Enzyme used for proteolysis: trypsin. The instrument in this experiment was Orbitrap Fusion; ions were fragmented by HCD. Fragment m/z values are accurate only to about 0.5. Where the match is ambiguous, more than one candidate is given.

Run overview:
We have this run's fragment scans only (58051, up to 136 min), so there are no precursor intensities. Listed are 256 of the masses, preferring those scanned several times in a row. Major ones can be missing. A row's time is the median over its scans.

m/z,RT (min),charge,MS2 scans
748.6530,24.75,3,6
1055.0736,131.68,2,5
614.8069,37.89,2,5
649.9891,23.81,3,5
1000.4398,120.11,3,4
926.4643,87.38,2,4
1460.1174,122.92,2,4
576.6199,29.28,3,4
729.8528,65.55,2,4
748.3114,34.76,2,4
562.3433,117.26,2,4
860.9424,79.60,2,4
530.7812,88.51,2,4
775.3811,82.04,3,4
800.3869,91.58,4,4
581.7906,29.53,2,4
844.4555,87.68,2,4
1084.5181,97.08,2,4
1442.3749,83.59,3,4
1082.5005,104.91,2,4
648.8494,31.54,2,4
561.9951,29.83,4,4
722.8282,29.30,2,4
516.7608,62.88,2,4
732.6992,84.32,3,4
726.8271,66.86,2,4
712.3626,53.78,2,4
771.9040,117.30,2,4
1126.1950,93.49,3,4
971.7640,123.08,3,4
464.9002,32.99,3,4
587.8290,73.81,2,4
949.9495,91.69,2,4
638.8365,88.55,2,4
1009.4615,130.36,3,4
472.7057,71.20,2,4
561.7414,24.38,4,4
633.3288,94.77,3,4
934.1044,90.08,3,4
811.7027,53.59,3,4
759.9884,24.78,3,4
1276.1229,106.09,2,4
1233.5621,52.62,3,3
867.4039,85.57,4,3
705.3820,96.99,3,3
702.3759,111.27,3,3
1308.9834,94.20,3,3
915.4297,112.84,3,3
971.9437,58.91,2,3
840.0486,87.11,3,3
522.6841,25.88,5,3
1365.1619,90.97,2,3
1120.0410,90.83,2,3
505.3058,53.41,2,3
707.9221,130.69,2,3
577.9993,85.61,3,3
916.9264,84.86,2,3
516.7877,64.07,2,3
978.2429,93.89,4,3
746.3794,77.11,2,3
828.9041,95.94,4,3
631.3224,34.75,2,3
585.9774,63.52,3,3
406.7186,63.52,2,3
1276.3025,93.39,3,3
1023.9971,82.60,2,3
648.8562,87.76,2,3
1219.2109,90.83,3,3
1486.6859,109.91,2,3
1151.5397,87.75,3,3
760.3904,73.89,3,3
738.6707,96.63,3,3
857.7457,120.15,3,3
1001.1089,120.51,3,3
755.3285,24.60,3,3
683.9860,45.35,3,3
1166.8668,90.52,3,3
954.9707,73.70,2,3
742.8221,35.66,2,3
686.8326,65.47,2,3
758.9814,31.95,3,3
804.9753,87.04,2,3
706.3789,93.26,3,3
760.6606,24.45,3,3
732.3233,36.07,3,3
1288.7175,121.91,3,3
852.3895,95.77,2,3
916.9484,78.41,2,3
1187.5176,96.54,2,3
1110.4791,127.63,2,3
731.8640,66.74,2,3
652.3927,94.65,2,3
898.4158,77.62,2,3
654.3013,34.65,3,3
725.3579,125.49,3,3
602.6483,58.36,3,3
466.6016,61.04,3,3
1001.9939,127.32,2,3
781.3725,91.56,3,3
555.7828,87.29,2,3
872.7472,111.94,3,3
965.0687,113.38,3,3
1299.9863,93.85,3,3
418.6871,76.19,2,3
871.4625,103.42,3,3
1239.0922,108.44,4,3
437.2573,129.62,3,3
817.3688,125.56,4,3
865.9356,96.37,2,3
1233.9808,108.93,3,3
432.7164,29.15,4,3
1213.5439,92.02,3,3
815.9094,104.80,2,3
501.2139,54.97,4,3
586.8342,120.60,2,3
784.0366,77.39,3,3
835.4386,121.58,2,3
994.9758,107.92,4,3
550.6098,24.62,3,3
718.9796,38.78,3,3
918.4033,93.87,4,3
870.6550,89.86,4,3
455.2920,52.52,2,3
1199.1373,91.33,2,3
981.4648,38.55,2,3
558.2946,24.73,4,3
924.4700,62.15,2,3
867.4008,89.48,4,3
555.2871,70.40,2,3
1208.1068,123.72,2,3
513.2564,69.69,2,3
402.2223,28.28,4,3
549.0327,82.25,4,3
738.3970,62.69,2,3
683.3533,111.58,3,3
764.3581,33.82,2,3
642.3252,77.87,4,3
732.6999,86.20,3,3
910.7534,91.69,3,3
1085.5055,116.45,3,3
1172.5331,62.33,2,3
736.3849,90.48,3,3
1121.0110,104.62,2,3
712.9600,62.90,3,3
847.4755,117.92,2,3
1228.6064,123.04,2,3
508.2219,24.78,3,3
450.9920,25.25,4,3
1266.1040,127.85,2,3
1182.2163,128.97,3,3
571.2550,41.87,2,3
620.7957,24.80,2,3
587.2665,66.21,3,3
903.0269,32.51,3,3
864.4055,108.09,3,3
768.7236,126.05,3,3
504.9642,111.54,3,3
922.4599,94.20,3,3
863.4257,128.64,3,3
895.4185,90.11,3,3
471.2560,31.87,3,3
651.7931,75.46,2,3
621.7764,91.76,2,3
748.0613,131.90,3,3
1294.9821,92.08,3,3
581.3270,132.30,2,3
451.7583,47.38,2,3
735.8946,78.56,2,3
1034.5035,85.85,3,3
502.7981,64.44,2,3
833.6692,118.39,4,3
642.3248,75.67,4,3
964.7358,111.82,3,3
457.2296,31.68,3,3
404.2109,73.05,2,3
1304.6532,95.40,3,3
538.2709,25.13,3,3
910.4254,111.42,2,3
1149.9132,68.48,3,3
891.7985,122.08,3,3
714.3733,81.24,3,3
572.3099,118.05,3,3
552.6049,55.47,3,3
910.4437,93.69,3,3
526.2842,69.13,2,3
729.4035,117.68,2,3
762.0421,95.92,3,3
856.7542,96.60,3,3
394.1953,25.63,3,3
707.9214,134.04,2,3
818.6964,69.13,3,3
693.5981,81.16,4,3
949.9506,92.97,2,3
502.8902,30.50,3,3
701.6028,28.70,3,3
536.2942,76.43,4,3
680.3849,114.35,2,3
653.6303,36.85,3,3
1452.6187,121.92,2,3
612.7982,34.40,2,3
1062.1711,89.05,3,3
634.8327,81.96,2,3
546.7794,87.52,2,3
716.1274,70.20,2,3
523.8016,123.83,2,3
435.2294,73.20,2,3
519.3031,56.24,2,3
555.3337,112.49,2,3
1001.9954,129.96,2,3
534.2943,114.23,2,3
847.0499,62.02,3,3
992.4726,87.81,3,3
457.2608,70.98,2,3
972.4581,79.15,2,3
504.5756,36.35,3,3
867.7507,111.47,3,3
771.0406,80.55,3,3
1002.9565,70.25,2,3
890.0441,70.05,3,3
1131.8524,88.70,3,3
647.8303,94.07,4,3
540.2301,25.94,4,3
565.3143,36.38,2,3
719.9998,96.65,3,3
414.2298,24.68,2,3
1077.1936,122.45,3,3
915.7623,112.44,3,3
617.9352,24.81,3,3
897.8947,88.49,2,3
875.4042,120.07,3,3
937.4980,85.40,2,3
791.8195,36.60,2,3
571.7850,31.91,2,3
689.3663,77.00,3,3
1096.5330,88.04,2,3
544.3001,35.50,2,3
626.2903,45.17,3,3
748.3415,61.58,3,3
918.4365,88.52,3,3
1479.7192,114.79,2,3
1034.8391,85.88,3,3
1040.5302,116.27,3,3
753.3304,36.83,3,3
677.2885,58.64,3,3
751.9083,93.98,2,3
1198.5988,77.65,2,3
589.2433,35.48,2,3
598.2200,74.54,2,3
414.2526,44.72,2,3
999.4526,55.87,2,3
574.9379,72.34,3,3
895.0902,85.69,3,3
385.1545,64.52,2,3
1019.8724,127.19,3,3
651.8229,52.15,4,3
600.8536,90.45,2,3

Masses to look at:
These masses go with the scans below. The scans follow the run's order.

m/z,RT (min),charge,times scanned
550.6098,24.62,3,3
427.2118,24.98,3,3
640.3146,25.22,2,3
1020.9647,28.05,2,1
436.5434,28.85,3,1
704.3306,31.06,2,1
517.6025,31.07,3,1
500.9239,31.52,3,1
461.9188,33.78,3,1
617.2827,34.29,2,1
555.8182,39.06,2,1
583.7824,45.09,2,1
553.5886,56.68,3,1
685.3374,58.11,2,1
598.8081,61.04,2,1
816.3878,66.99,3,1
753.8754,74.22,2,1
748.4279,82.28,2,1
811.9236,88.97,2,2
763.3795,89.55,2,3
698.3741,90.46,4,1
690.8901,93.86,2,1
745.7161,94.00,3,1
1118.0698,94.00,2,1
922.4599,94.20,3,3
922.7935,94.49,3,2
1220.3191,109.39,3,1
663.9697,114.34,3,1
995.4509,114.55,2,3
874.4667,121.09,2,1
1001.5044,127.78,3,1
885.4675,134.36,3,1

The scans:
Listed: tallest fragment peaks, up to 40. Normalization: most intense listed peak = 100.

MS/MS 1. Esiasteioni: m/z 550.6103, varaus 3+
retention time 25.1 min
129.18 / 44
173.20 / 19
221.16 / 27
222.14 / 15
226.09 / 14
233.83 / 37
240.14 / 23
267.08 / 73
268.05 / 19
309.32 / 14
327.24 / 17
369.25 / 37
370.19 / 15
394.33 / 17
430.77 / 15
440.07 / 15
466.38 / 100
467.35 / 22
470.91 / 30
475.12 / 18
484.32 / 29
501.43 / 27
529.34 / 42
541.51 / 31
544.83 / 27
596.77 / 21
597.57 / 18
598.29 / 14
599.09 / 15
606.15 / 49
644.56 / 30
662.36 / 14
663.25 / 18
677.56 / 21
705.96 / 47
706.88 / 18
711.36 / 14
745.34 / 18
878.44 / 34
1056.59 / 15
Putative peptide: (-17.03)-QQSIEDKEDKPPPR, probability 99%
Annotation:
369.25,y3+ +PPR
466.38,y4+ +P
233.83,y4++
541.51,y9++
606.15,y10++ +E
662.36,y11++ +I
705.96,y12++ +S
240.14,b2+ +(-17.03)-QQ
327.24,b3+ +S
440.07,b4+ +I
1056.59,b9+
544.83,parent-H2O+++
467.35,y4+ M+1

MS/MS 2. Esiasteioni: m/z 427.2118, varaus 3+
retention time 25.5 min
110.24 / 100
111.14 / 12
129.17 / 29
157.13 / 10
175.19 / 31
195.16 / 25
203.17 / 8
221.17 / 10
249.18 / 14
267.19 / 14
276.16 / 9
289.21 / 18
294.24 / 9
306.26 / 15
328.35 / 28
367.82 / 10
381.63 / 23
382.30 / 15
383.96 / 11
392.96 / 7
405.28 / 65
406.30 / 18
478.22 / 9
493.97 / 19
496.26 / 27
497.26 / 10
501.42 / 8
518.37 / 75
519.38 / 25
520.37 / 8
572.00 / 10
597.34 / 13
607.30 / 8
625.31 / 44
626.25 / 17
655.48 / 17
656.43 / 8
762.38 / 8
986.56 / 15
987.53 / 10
Putative peptide: HGVSDEHIVMR, probability 99%
Annotation:
175.19,y1+ +R
306.26,y2+ +M
405.28,y3+ +V
203.17,y3++
518.37,y4+ +I
655.48,y5+ +H
328.35,y5++
392.96,y6++ +E
986.56,y8+ +SD
493.97,y8++
572.00,y10++ +GV
195.16,b2+ +HG
294.24,b3+ +V
496.26,b5+ +SD
625.31,b6+ +E
762.38,b7+ +H
157.13,y1-H2O+
289.21,y2-NH3+
501.42,y4-NH3+
383.96,y6-H2O++
276.16,b3-H2O+
607.30,b6-H2O+
381.63,b7++ or y10+++
110.24,H immonium
406.30,y3+ M+1
497.26,b5+ M+1
519.38,y4+ M+1
626.25,b6+ M+1
656.43,y5+ M+1
987.53,y8+ M+1

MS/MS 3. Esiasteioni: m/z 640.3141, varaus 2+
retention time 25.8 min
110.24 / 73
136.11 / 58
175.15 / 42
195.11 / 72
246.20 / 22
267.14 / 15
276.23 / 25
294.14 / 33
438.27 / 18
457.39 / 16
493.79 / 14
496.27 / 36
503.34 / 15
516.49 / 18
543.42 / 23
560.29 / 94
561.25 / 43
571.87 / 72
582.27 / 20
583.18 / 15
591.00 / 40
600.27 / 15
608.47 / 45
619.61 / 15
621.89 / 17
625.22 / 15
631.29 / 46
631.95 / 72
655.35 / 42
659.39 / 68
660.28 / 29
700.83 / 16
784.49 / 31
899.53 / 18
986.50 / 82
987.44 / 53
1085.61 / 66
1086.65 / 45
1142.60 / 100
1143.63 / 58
Same neutral mass as scan 2, in a different charge state and at about the same time. The peaks in common include scan 2's b3+, b5+, b6+, y1+, y5+, y8+, y8++ and y10++.
Putative peptide: HGVSDEHIVMR, probability 99%
Annotation:
175.15,y1+ +R
655.35,y5+
784.49,y6+ +E
899.53,y7+ +D
986.50,y8+ +S
493.79,y8++
1085.61,y9+ +V
543.42,y9++
1142.60,y10+ +G
571.87,y10++
195.11,b2+ +HG
294.14,b3+ +V
496.27,b5+ +SD
625.22,b6+ +E
438.27,b8++ +HI
276.23,b3-H2O+
631.29,parent-H2O++
987.44,y8+ M+1
1086.65,y9+ M+1
1143.63,y10+ M+1

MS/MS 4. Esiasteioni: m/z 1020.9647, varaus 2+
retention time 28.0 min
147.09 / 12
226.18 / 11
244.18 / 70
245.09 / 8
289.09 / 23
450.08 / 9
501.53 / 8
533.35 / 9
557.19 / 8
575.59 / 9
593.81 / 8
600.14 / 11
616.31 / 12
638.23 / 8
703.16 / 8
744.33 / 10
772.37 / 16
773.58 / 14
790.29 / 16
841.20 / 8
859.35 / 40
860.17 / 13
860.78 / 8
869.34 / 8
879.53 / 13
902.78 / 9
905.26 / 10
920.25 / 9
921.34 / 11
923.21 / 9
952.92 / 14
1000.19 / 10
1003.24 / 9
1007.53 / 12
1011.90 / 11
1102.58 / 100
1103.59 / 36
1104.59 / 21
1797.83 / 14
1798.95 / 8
Putative peptide: MSQCTSSTIPSSSQEKDPK, probability 90%
Annotation:
147.09,y1+ +K
244.18,y2+ +P
616.31,y5+ +EKD
744.33,y6+ +Q
1102.58,y10+
450.08,b4+
638.23,b6+ +TS
1797.83,b17+
226.18,y2-H2O+
921.34,b9-H2O+
1011.90,parent-H2O++
1103.59,y10+ M+1
1798.95,b17+ M+1

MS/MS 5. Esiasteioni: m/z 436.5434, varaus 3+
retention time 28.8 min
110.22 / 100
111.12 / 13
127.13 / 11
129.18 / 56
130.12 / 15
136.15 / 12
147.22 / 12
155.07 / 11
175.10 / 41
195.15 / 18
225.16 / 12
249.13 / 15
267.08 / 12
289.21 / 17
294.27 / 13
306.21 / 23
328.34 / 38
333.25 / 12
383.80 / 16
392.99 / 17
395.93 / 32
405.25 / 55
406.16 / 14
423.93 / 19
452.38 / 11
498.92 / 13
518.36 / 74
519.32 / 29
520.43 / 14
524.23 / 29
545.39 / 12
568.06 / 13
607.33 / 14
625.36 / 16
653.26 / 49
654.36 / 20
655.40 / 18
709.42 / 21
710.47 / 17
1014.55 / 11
Against scan 3, this peptide measures about 27.99 Da heavier. Shared peaks include scan 3's b2+, b3+ and y1+. Shifted by that mass, divided by the ion's charge: that scan's b5+ to 524.23, b6+ to 653.26, b8++ to 452.38, y8+ to 1014.55.
Putative peptide: HGVS(+27.99)DEHIVMR, probability 85%
Annotation:
175.10,y1+ +R
306.21,y2+ +M
405.25,y3+ +V
518.36,y4+ +I
328.34,y5++ +H
392.99,y6++ +E
1014.55,y8+ +S(+27.99)D
195.15,b2+ +HG
294.27,b3+ +V
524.23,b5+ +S(+27.99)D
653.26,b6+ +E
395.93,b7++ +H
452.38,b8++ +I
289.21,y2-NH3+
383.80,y6-H2O++
498.92,y8-H2O++
110.22,H immonium
406.16,y3+ M+1
519.32,y4+ M+1
654.36,b6+ M+1

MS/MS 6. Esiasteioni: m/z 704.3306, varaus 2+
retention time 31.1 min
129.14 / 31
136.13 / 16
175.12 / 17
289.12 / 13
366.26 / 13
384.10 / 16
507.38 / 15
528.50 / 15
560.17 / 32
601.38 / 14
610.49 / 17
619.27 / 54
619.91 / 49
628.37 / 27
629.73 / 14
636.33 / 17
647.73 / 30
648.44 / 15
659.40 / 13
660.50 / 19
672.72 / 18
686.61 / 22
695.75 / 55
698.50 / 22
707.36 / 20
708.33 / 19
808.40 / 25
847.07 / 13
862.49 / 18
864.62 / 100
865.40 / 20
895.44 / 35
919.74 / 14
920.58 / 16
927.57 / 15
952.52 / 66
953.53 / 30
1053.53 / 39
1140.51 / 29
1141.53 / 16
Putative peptide: LGPSTGSTAETQCR, probability 90%
Annotation:
175.12,y1+ +R
507.38,y4+ +TQC
636.33,y5+ +E
707.36,y6+ +A
808.40,y7+ +T
895.44,y8+ +S
952.52,y9+ +G
1053.53,y10+ +T
1140.51,y11+ +S
610.49,y12-H2O++
619.27,y12++ or y5-NH3+
695.75,parent-H2O++
953.53,y9+ M+1
1141.53,y11+ M+1

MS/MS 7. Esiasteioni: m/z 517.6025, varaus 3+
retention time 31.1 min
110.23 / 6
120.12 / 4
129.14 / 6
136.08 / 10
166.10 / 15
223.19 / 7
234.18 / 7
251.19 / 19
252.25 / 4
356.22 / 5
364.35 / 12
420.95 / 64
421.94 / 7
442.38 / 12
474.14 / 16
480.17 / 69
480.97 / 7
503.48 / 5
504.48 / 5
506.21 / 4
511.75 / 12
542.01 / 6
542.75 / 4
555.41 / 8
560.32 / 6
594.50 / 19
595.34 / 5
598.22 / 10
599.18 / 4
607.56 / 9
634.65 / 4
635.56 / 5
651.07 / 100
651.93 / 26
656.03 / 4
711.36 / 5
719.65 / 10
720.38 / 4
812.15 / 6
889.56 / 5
Putative peptide: IHSEEDERPIGRL, probability 99%
Annotation:
555.41,y5+
542.75,y9++
607.56,y10++ +E
651.07,y11++ +S
719.65,y12++ +H
480.17,y12+++
251.19,b2+ +IH
598.22,y10-H2O++
223.19,a2+
420.95,y7++ or b7++
474.14,b12+++ or y12-H2O+++
511.75,parent-H2O+++
110.23,H immonium

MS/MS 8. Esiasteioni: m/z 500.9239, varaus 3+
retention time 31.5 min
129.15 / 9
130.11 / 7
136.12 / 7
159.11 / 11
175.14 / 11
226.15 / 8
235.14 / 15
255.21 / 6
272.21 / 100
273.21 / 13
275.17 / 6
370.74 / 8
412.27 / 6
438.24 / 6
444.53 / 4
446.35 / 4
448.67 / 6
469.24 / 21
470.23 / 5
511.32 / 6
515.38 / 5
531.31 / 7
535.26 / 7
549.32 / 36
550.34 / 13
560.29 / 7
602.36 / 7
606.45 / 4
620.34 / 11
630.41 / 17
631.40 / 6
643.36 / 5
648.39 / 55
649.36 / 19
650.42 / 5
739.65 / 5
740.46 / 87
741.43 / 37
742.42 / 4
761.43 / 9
Putative peptide: HPADQVIPQQDPR, probability 99%
Annotation:
175.14,y1+ +R
272.21,y2+ +P
515.38,y4+ +QD
643.36,y5+ +Q
740.46,y6+ +P
370.74,y6++
235.14,b2+ +HP
549.32,b5+ +ADQ
275.17,b5++
648.39,b6+ +V
761.43,b7+ +I
255.21,y2-NH3+
531.31,b5-H2O+
630.41,b6-H2O+
606.45,b11-H2O++
620.34,a6+
550.34,b5+ M+1
631.40,b6-H2O+ M+1
649.36,b6+ M+1
741.43,y6+ M+1

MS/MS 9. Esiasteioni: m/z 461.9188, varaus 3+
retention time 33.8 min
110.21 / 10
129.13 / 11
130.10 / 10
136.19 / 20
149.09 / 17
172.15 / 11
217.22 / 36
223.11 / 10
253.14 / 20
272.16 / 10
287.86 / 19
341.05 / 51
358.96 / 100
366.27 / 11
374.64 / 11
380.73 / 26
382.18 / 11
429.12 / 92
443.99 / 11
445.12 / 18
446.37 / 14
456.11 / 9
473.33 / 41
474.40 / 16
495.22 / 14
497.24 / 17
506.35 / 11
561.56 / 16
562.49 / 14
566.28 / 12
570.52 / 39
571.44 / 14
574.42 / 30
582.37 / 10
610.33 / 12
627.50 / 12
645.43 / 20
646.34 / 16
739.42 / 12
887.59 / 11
Putative peptide: MIHDLEATGIRK, probability 99%
Annotation:
473.33,y4+
574.42,y5+ +T
287.86,y5++
645.43,y6+ +A
887.59,y8+ +LE
570.52,y10++ +HD
380.73,y10+++
382.18,b3+ +MIH
497.24,b4+ +D
610.33,b5+ +L
739.42,b6+ +E
129.13,y1-H2O+
217.22,a2+
582.37,a5+
110.21,H immonium
474.40,y4+ M+1

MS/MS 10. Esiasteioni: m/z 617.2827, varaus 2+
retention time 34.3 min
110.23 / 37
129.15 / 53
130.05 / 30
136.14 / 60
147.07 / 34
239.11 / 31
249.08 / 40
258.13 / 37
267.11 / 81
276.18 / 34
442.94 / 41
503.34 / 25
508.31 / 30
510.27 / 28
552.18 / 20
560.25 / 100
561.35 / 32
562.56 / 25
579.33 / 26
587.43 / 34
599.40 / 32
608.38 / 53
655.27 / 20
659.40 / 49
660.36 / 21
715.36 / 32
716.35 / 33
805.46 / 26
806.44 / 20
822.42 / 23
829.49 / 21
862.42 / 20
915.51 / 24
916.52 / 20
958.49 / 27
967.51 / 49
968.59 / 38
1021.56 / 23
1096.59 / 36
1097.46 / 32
Putative peptide: HEAQLFCEEK, probability 90%
Annotation:
147.07,y1+ +K
276.18,y2+ +E
508.31,y4+ +CE
655.27,y5+ +F
967.51,y8+ +AQL
1096.59,y9+ +E
267.11,b2+ +HE
579.33,b5+ +AQL
829.49,b7+ +FC
958.49,b8+ +E
129.15,y1-H2O+
249.08,b2-H2O+
239.11,a2+
608.38,parent-H2O++
968.59,y8+ M+1
1097.46,y9+ M+1

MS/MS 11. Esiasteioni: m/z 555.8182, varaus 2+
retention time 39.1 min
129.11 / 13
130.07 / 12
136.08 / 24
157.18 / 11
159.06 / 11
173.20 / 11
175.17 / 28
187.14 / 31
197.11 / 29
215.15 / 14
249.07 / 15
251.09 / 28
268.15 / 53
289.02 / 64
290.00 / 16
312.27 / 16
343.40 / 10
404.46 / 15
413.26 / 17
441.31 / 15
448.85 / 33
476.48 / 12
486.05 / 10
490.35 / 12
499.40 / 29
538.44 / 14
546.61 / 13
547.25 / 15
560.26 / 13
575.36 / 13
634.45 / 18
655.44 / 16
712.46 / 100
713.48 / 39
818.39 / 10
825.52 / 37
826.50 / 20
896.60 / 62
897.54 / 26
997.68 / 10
Putative peptide: LTALGTIEHR, probability 99%
Annotation:
175.17,y1+ +R
312.27,y2+ +H
441.31,y3+ +E
655.44,y5+ +TI
712.46,y6+ +G
825.52,y7+ +L
413.26,y7++
896.60,y8+ +A
448.85,y8++
997.68,y9+ +T
499.40,y9++
215.15,b2+ +LT
157.18,y1-H2O+
404.46,y7-H2O++
197.11,b2-H2O+
268.15,b3-H2O+
187.14,a2+
713.48,y6+ M+1
826.50,y7+ M+1
897.54,y8+ M+1

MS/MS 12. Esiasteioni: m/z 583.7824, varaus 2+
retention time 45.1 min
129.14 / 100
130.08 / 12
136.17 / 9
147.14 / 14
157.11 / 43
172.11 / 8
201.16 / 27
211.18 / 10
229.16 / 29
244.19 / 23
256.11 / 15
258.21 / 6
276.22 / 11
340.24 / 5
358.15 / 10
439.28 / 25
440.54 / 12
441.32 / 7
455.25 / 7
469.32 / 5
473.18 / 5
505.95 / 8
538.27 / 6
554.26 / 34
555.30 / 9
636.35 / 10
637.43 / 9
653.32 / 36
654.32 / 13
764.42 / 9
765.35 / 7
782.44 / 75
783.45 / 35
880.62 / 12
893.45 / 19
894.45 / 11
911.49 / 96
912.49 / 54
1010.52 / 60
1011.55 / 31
Putative peptide: GVVEEVDYEK, probability 99%
Annotation:
147.14,y1+ +K
276.22,y2+ +E
439.28,y3+ +Y
554.26,y4+ +D
653.32,y5+ +V
782.44,y6+ +E
911.49,y7+ +E
1010.52,y8+ +V
505.95,y8++
157.11,b2+ +GV
256.11,b3+ +V
258.21,y2-H2O+
636.35,y5-NH3+
764.42,y6-H2O+
893.45,y7-H2O+
129.14,a2+
136.17,Y immonium
555.30,y4+ M+1
654.32,y5+ M+1
783.45,y6+ M+1
912.49,y7+ M+1
1011.55,y8+ M+1

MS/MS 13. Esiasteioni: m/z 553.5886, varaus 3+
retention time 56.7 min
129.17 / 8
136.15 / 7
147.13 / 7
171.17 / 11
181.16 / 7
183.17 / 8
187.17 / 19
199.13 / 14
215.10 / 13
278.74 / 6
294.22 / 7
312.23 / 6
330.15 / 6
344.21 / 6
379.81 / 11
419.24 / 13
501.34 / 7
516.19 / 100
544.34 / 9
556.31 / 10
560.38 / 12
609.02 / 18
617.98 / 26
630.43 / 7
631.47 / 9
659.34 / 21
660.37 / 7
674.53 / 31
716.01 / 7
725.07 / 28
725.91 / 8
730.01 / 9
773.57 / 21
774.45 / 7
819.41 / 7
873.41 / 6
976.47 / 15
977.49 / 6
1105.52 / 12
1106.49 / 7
Putative peptide: IPTLEECDVCHGSGAK, probability 90%
Annotation:
147.13,y1+ +K
419.24,y5+
556.31,y6+ +H
278.74,y6++
659.34,y7+ +C
330.15,y7++
379.81,y8++ +V
873.41,y9+ +D
976.47,y10+ +C
1105.52,y11+ +E
617.98,y12++ +E
674.53,y13++ +L
725.07,y14++ +T
773.57,y15++ +P
516.19,y15+++
312.23,b3+ +IPT
129.17,y1-H2O+
344.21,y4-H2O+
544.34,y11-H2O++
609.02,y12-H2O++
716.01,y14-H2O++
294.22,b3-H2O+
183.17,a2+
660.37,y7+ M+1
977.49,y10+ M+1
1106.49,y11+ M+1

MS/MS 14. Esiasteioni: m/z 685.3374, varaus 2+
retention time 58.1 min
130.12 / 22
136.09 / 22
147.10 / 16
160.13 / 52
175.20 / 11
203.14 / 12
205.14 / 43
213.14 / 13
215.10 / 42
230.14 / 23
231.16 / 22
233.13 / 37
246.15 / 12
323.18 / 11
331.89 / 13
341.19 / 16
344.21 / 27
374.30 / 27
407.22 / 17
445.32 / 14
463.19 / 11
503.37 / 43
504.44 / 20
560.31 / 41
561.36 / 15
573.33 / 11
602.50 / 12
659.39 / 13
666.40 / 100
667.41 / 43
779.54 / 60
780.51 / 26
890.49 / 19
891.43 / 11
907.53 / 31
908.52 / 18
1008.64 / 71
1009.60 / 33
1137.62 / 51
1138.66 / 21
Putative peptide: MTETQIYENIK, probability 99%
Annotation:
147.10,y1+ +K
374.30,y3+ +NI
503.37,y4+ +E
666.40,y5+ +Y
779.54,y6+ +I
907.53,y7+ +Q
1008.64,y8+ +T
1137.62,y9+ +E
233.13,b2+ +MT
463.19,b4+ +ET
130.12,y1-NH3+
890.49,y7-NH3+
215.10,b2-H2O+
344.21,b3-H2O+
573.33,b5-H2O+
205.14,a2+
445.32,b4-H2O+ or y7-H2O++
136.09,Y immonium
667.41,y5+ M+1
780.51,y6+ M+1
891.43,y7-NH3+ M+1
908.52,y7+ M+1
1009.60,y8+ M+1
1138.66,y9+ M+1

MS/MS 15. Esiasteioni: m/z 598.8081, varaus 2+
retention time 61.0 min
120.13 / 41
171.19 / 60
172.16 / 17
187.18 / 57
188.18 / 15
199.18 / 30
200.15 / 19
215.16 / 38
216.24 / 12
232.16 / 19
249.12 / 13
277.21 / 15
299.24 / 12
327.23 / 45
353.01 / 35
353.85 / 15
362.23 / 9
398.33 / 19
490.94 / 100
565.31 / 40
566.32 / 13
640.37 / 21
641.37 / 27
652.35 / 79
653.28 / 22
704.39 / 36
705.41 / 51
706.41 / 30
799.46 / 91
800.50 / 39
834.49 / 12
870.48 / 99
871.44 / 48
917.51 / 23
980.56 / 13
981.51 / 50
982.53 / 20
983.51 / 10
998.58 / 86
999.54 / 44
Putative peptide: VVQAFSGFEGR, probability 99%
Annotation:
232.16,y2+ +GR
565.31,y5+ +GFE
652.35,y6+ +S
799.46,y7+ +F
870.48,y8+ +A
998.58,y9+ +Q
199.18,b2+ +VV
327.23,b3+ +Q
398.33,b4+ +A
215.16,y2-NH3+
980.56,y9-H2O+
171.19,a2+
299.24,a3+
120.13,F immonium
566.32,y5+ M+1
653.28,y6+ M+1
800.50,y7+ M+1
871.44,y8+ M+1
999.54,y9+ M+1

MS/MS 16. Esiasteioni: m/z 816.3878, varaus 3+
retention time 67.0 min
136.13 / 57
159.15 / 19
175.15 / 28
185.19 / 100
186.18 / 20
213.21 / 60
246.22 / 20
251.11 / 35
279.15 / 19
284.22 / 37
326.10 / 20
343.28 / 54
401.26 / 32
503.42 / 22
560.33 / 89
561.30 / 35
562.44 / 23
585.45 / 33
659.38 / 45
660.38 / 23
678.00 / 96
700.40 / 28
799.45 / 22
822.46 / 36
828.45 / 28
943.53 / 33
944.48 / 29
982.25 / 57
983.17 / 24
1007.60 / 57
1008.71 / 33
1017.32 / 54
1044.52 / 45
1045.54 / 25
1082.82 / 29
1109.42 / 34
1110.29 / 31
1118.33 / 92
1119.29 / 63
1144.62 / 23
Putative peptide: LVAMGGIGHTSCLYTDQDNQPAR, probability 90%
Annotation:
175.15,y1+ +R
246.22,y2+ +A
343.28,y3+ +P
585.45,y5+ +NQ
700.40,y6+ +D
828.45,y7+ +Q
943.53,y8+ +D
1044.52,y9+ +T
659.38,y18+++
1017.32,y19++ +G
1082.82,y20++ +M
1118.33,y21++ +A
213.21,b2+ +LV
284.22,b3+ +A
185.19,a2+
136.13,Y immonium
1045.54,y9+ M+1

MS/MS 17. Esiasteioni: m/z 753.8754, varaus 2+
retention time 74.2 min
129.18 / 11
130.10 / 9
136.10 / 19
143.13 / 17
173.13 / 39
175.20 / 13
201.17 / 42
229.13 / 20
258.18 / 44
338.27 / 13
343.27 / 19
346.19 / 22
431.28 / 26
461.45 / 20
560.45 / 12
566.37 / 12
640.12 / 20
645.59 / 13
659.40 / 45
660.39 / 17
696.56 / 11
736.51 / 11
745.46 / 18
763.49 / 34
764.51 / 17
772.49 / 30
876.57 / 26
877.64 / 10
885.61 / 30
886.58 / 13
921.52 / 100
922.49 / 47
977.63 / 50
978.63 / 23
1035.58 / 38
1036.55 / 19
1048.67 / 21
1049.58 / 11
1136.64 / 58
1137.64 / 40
Putative peptide: SLGITNPEEIDRY, probability 99%
Annotation:
338.27,y2+ +RY
566.37,y4+ +ID
921.52,y7+ +PEE
461.45,y7++
1035.58,y8+ +N
1136.64,y9+ +T
201.17,b2+ +SL
258.18,b3+ +G
173.13,a2+
343.27,a4+
136.10,Y immonium
922.49,y7+ M+1
1036.55,y8+ M+1
1137.64,y9+ M+1

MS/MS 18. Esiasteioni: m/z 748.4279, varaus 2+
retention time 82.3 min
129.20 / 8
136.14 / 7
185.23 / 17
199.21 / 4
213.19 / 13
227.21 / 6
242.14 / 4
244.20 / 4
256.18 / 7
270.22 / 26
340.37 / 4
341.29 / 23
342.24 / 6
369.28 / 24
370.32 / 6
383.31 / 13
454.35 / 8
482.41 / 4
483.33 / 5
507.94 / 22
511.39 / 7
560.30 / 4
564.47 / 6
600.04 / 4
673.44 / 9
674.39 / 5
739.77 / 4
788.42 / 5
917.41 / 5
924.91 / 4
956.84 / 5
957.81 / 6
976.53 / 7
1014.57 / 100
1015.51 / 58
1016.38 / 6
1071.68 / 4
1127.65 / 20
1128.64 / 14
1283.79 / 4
Putative peptide: LVGVIPEDQSVLRA, probability 99%
Annotation:
673.44,y6+
788.42,y7+ +D
917.41,y8+ +E
1014.57,y9+ +P
507.94,y9++
1127.65,y10+ +I
564.47,y10++
1283.79,y12+ +GV
213.19,b2+ +LV
270.22,b3+ +G
369.28,b4+ +V
482.41,b5+ +I
185.23,a2+
242.14,a3+
454.35,a5+
341.29,a4+ or y3-H2O+
370.32,b4+ M+1
674.39,y6+ M+1
1015.51,y9+ M+1
1128.64,y10+ M+1

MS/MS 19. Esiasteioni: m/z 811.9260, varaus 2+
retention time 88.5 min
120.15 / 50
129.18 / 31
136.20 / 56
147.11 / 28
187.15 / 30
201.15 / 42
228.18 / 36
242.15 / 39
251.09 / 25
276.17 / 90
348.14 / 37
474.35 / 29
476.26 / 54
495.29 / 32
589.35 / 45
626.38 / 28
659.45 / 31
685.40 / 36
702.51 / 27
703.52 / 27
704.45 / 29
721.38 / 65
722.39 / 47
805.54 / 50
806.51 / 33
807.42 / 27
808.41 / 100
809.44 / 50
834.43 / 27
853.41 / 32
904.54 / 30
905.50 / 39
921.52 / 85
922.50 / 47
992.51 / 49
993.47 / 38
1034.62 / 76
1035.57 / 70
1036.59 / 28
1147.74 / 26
Putative peptide: AEFQIIISPEYQGK, probability 99%
Annotation:
147.11,y1+ +K
495.29,y4+ +YQG
721.38,y6+ +PE
808.41,y7+ +S
921.52,y8+ +I
1034.62,y9+ +I
1147.74,y10+ +I
201.15,b2+ +AE
348.14,b3+ +F
476.26,b4+ +Q
589.35,b5+ +I
702.51,b6+ +I
129.18,y1-H2O+
704.45,y6-NH3+
685.40,b6-NH3+
120.15,F immonium
136.20,Y immonium
809.44,y7+ M+1
922.50,y8+ M+1

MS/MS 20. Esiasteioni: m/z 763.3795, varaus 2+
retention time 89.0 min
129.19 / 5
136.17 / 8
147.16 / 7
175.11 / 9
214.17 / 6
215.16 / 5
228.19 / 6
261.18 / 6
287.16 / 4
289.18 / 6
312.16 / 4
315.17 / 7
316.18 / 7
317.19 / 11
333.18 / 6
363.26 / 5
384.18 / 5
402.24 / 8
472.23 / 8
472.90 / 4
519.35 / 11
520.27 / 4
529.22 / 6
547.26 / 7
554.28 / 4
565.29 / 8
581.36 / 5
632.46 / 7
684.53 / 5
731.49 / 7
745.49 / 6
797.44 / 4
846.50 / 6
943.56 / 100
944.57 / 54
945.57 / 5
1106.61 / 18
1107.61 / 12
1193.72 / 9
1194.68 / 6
Putative peptide: SSGTSYPDVLK[+27.9949]CLK, probability 40%
Annotation:
363.26,y3+ +CLK
519.35,y4+ +K[+27.9949]
632.46,y5+ +L
731.49,y6+ +V
846.50,y7+ +D
943.56,y8+ +P
472.23,y8++
1106.61,y9+ +Y
1193.72,y10+ +S
175.11,b2+ +SS
333.18,b4+ +GT
129.19,y1-H2O+
214.17,b3-H2O+
315.17,b4-H2O+
316.18,b4-NH3+
402.24,b5-H2O+
565.29,b6-H2O+
136.17,Y immonium
520.27,y4+ M+1
944.57,y8+ M+1
1107.61,y9+ M+1
1194.68,y10+ M+1

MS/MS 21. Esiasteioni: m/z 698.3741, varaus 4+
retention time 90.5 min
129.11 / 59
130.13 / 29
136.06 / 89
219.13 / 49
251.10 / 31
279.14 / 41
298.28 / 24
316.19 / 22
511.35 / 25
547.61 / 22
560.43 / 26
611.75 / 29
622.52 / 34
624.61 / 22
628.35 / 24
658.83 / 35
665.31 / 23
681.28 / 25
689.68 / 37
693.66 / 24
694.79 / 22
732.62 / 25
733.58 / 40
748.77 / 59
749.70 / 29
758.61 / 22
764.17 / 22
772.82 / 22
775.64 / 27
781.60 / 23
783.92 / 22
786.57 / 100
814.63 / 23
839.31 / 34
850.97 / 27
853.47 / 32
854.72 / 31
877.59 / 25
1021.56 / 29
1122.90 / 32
Putative peptide: no reliable match

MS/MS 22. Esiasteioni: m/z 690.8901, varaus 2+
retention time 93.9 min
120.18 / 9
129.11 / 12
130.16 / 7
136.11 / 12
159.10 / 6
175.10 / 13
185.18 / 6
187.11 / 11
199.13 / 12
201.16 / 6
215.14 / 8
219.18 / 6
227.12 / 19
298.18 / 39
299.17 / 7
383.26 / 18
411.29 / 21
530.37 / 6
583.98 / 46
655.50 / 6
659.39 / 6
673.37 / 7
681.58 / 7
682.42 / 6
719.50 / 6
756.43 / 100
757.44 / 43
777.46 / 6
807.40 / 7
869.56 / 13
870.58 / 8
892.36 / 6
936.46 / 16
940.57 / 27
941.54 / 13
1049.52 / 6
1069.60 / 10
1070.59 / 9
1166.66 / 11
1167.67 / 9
Putative peptide: LTPEAIPELLER, probability 99%
Annotation:
175.10,y1+ +R
530.37,y4+ +LLE
659.39,y5+ +E
756.43,y6+ +P
869.56,y7+ +I
940.57,y8+ +A
1069.60,y9+ +E
1166.66,y10+ +P
583.98,y10++
215.14,b2+ +LT
187.11,a2+
936.46,a9+
757.44,y6+ M+1
870.58,y7+ M+1
941.54,y8+ M+1
1167.67,y10+ M+1

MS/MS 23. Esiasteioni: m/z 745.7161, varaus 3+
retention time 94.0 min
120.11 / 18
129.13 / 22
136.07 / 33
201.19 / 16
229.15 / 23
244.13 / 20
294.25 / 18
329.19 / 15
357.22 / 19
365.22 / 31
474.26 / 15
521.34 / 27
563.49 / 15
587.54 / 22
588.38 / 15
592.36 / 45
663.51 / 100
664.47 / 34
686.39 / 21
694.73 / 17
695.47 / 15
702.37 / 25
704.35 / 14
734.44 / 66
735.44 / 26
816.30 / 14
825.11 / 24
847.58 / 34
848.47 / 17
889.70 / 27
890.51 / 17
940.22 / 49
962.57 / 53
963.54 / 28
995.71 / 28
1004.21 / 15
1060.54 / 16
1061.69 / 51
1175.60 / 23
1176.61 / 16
Putative peptide: LDQTEMDKVNVDLAAAGVAFK, probability 99%
Annotation:
294.25,y2+ +FK
365.22,y3+ +A
521.34,y5+ +GV
592.36,y6+ +A
663.51,y7+ +A
734.44,y8+ +A
847.58,y9+ +L
962.57,y10+ +D
1175.60,y12+ +NV
825.11,y16++
889.70,y17++ +E
940.22,y18++ +T
1004.21,y19++ +Q
229.15,b2+ +LD
357.22,b3+ +Q
1060.54,b9+
694.73,b12++ +NVD
129.13,y1-H2O+
816.30,b7-NH3+
201.19,a2+
329.19,a3+
1061.69,y20++ or y11+
120.11,F immonium
664.47,y7+ M+1
735.44,y8+ M+1
848.47,y9+ M+1
963.54,y10+ M+1
1176.61,y12+ M+1

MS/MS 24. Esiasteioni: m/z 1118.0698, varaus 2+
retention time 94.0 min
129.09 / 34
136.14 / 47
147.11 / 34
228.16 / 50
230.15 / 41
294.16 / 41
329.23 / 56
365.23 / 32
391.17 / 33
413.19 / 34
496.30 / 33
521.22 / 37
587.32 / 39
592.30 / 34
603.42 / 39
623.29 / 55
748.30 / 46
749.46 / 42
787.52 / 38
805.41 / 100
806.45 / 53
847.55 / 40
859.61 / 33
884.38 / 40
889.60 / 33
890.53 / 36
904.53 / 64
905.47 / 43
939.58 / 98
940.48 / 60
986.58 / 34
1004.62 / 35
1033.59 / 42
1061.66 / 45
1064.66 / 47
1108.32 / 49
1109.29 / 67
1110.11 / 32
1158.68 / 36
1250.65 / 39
The same neutral mass as scan 23, at another charge and at about the same time. Shared peaks include scan 23's y2+, y3+, y5+, y6+, y9+ and y17++.
Putative peptide: LDQTEMDKVNVDLAAAGVAFK, probability 99%
Annotation:
147.11,y1+ +K
294.16,y2+ +F
365.23,y3+ +A
521.22,y5+ +GV
592.30,y6+ +A
847.55,y9+ +LAA
1061.66,y11+ +VD
889.60,y17++
587.32,b5+
129.09,y1-H2O+
329.23,a3+
1109.29,parent-H2O++

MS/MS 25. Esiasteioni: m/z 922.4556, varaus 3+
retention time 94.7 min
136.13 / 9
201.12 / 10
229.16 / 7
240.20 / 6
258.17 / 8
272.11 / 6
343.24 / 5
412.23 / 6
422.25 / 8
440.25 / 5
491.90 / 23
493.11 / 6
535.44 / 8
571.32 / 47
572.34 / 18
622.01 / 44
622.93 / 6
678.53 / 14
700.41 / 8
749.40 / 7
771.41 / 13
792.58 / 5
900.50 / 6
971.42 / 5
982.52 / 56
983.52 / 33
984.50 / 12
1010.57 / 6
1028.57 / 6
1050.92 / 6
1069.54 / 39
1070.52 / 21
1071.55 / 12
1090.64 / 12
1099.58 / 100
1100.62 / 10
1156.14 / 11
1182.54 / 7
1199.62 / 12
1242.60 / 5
Putative peptide: EALEKAEEAGVDLVEISPNAEPPVCR, probability 90%
Annotation:
700.41,y6+
982.52,y9+ +PNA
491.90,y9++
1069.54,y10+ +S
535.44,y10++
1182.54,y11+ +I
201.12,b2+ +EA
900.50,b8+
971.42,b9+ +A
1028.57,b10+ +G
1242.60,b12+ +VD
622.01,b12++
678.53,b13++ +L
792.58,b15++ +VE
1010.57,b10-H2O+
1099.58,a11+
571.32,y5+ or b5+
771.41,y7+ or b7+
983.52,y9+ M+1
1070.52,y10+ M+1

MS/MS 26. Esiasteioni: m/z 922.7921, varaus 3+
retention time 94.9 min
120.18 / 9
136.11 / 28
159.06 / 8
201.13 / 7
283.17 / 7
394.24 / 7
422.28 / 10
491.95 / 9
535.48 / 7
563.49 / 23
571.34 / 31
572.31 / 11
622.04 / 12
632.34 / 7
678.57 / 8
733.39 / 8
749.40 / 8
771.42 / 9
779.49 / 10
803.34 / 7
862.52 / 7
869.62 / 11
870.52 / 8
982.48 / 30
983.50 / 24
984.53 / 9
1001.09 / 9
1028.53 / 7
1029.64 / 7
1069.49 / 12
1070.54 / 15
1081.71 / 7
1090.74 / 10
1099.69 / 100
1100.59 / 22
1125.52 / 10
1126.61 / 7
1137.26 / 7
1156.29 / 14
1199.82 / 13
Putative peptide: EALEKAEEAGVDLVEISPN[+0.9840]AEPPVCR, probability 25%; else EALEKAEEAGVDLVEISPNAEPPVCR at M+1, probability 15%
Annotation, assuming the first:
983.50,y9+
1070.54,y10+ +S
201.13,b2+ +EA
1028.53,b10+
622.04,b12++ +VD
678.57,b13++ +L
1099.69,a11+
571.34,y5+ or b5+
771.42,y7+ or b7+
984.53,y9+ M+1

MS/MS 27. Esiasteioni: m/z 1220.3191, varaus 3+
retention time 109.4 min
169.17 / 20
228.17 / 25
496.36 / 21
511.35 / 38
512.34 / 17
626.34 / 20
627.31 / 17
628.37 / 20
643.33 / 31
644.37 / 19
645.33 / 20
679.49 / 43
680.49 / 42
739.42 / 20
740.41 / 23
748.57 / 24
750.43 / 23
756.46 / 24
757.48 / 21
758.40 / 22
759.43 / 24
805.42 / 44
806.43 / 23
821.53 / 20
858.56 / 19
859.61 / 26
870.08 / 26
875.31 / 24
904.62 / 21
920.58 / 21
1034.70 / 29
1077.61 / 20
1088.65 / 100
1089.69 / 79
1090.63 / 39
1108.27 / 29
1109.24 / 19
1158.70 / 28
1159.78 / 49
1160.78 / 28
Putative peptide: TNSSSSVLVGPLFGSSAPAPVTVGN(+0.98)TAAPAVAAPAPAPVK, probability 50%; else TNSSSSVLVGPLFGSSAPAPVTVGNTAAPAVAAPAPAPVK at M+1, probability 25%
Annotation, assuming the first:
511.35,y5+
679.49,y7+ +PA
750.43,y8+ +A
821.53,y9+ +A
920.58,y10+ +V
496.36,y11++ +A
1088.65,y12+ +P
1159.78,y13+ +A
1034.70,y23++
875.31,b9+
228.17,y2-H2O+
758.40,b8-H2O+
759.43,b8-NH3+
858.56,b9-NH3+
645.33,b7-H2O+ or b13++
512.34,y5+ M+1
1089.69,y12+ M+1
1160.78,y13+ M+1

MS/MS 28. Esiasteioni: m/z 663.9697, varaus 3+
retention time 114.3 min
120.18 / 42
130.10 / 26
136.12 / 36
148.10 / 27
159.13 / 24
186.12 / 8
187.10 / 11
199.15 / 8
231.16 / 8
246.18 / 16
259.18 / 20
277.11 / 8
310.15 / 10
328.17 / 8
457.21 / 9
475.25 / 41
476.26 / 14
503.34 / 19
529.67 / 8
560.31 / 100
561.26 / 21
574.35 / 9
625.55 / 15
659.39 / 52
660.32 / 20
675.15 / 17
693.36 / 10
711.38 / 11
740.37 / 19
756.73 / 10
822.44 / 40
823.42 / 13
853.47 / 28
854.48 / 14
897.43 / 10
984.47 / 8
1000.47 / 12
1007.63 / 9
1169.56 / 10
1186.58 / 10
Putative peptide: LHNMEDLFGEVMVPTEE, probability 99%
Annotation:
148.10,y1+ +E
277.11,y2+ +E
475.25,y4+ +PT
574.35,y5+ +V
740.37,b6+
853.47,b7+ +L
1000.47,b8+ +F
529.67,b9++ +G
1186.58,b10+ +E
130.10,y1-H2O+
259.18,y2-H2O+
457.21,y4-H2O+
1169.56,b10-NH3+
120.18,F immonium
476.26,y4+ M+1
854.48,b7+ M+1

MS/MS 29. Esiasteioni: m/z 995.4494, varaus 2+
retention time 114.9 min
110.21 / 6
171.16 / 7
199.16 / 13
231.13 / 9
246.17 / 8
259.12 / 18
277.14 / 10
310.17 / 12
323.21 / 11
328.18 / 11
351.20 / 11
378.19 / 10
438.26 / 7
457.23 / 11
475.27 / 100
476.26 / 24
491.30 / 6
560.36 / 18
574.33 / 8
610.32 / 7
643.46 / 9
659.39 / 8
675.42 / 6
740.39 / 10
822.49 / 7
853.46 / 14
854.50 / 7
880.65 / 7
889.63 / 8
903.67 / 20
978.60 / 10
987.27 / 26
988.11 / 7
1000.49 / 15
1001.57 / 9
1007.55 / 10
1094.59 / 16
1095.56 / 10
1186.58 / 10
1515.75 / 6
Same neutral mass as scan 28, at another charge. Recurring here: scan 28's b6+, b7+, b8+, b10+, y2+, y4+ and y5+.
Putative peptide: LHNMEDLFGEVMVPTEE, probability 99%
Annotation:
277.14,y2+ +EE
378.19,y3+ +T
475.27,y4+ +P
574.33,y5+ +V
740.39,b6+
853.46,b7+ +L
1000.49,b8+ +F
1186.58,b10+ +GE
643.46,b11++ +V
1515.75,b13+ +MV
259.12,y2-H2O+
457.23,y4-H2O+
987.27,parent-NH3++
110.21,H immonium
476.26,y4+ M+1
854.50,b7+ M+1
1001.57,b8+ M+1

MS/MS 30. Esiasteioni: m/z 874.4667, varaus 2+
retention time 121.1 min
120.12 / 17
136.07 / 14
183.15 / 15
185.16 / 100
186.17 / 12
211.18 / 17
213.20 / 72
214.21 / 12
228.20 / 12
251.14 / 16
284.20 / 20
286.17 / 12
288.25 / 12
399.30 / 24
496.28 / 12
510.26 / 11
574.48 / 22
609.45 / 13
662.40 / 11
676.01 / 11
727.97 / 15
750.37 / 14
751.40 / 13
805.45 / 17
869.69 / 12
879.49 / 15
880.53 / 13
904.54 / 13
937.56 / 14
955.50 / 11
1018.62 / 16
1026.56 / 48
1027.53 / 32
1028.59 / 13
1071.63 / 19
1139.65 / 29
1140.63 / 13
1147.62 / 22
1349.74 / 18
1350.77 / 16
Putative peptide: LVADPLLFERFDEIA, probability 99%
Annotation:
750.37,y6+
879.49,y7+ +E
1026.56,y8+ +F
1139.65,y9+ +L
1349.74,y11+ +PL
213.20,b2+ +LV
284.20,b3+ +A
399.30,b4+ +D
496.28,b5+ +P
609.45,b6+ +L
869.69,b8+ +LF
185.16,a2+ or y2-H2O+
120.12,F immonium
1027.53,y8+ M+1
1140.63,y9+ M+1
1350.77,y11+ M+1

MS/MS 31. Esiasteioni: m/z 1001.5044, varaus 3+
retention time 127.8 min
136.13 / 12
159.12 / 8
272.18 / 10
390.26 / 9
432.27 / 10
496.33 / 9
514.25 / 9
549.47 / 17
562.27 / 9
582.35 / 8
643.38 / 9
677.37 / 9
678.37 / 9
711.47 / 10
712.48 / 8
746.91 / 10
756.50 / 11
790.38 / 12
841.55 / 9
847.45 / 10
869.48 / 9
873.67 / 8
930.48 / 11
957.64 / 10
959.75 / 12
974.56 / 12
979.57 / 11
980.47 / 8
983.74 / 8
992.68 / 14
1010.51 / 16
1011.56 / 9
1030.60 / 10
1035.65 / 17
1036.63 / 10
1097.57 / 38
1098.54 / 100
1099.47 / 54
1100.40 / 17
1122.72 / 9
Putative peptide: no confident match

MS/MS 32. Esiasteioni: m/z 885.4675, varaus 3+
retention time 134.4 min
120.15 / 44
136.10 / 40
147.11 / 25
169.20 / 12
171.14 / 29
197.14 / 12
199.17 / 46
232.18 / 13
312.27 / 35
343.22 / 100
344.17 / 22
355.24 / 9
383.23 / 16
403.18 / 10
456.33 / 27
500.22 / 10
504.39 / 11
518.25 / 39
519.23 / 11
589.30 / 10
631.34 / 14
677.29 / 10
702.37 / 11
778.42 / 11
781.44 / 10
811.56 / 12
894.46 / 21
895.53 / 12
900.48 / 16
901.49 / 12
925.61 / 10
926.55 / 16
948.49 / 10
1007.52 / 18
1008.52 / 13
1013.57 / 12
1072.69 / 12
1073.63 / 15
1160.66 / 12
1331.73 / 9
Putative peptide: VVIAPSFADIFYGNSFN(+0.98)NQLLPVK, probability 85%; else VVIAPSFADIFYGNSFNN(+0.98)QLLPVK, probability 5%
Annotation, assuming the first:
147.11,y1+ +K
343.22,y3+ +PV
456.33,y4+ +L
811.56,y7+ +NQL
926.55,y8+ +N(+0.98)
1073.63,y9+ +F
1331.73,y12+ +GNS
199.17,b2+ +VV
312.27,b3+ +I
383.23,b4+ +A
900.48,b9+
1013.57,b10+ +I
171.14,a2+
1160.66,y10+ or b11+
120.15,F immonium
136.10,Y immonium

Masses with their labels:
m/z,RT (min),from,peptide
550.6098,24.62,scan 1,(-17.03)-QQSIEDKEDKPPPR
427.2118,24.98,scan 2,HGVSDEHIVMR
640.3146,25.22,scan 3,HGVSDEHIVMR
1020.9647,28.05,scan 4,MSQCTSSTIPSSSQEKDPK
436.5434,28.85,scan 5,HGVS(+27.99)DEHIVMR
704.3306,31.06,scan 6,LGPSTGSTAETQCR
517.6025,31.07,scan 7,IHSEEDERPIGRL
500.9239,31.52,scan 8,HPADQVIPQQDPR
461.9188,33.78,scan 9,MIHDLEATGIRK
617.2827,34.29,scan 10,HEAQLFCEEK
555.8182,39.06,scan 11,LTALGTIEHR
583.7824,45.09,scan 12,GVVEEVDYEK
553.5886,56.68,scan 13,IPTLEECDVCHGSGAK
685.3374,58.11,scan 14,MTETQIYENIK
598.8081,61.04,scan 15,VVQAFSGFEGR
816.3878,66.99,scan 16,LVAMGGIGHTSCLYTDQDNQPAR
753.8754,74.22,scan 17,SLGITNPEEIDRY
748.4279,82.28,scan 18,LVGVIPEDQSVLRA
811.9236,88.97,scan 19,AEFQIIISPEYQGK
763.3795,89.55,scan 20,SSGTSYPDVLK[+27.9949]CLK (only a guess)
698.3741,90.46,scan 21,unassigned
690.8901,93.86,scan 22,LTPEAIPELLER
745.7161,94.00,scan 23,LDQTEMDKVNVDLAAAGVAFK
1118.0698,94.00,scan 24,LDQTEMDKVNVDLAAAGVAFK
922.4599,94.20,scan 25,EALEKAEEAGVDLVEISPNAEPPVCR
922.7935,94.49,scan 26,EALEKAEEAGVDLVEISPN[+0.9840]AEPPVCR (only a guess)
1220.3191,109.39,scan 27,TNSSSSVLVGPLFGSSAPAPVTVGN(+0.98)TAAPAVAAPAPAPVK (only a guess)
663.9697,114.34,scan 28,LHNMEDLFGEVMVPTEE
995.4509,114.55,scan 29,LHNMEDLFGEVMVPTEE
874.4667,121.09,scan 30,LVADPLLFERFDEIA
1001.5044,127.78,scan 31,unassigned
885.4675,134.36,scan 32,VVIAPSFADIFYGNSFN(+0.98)NQLLPVK (site uncertain)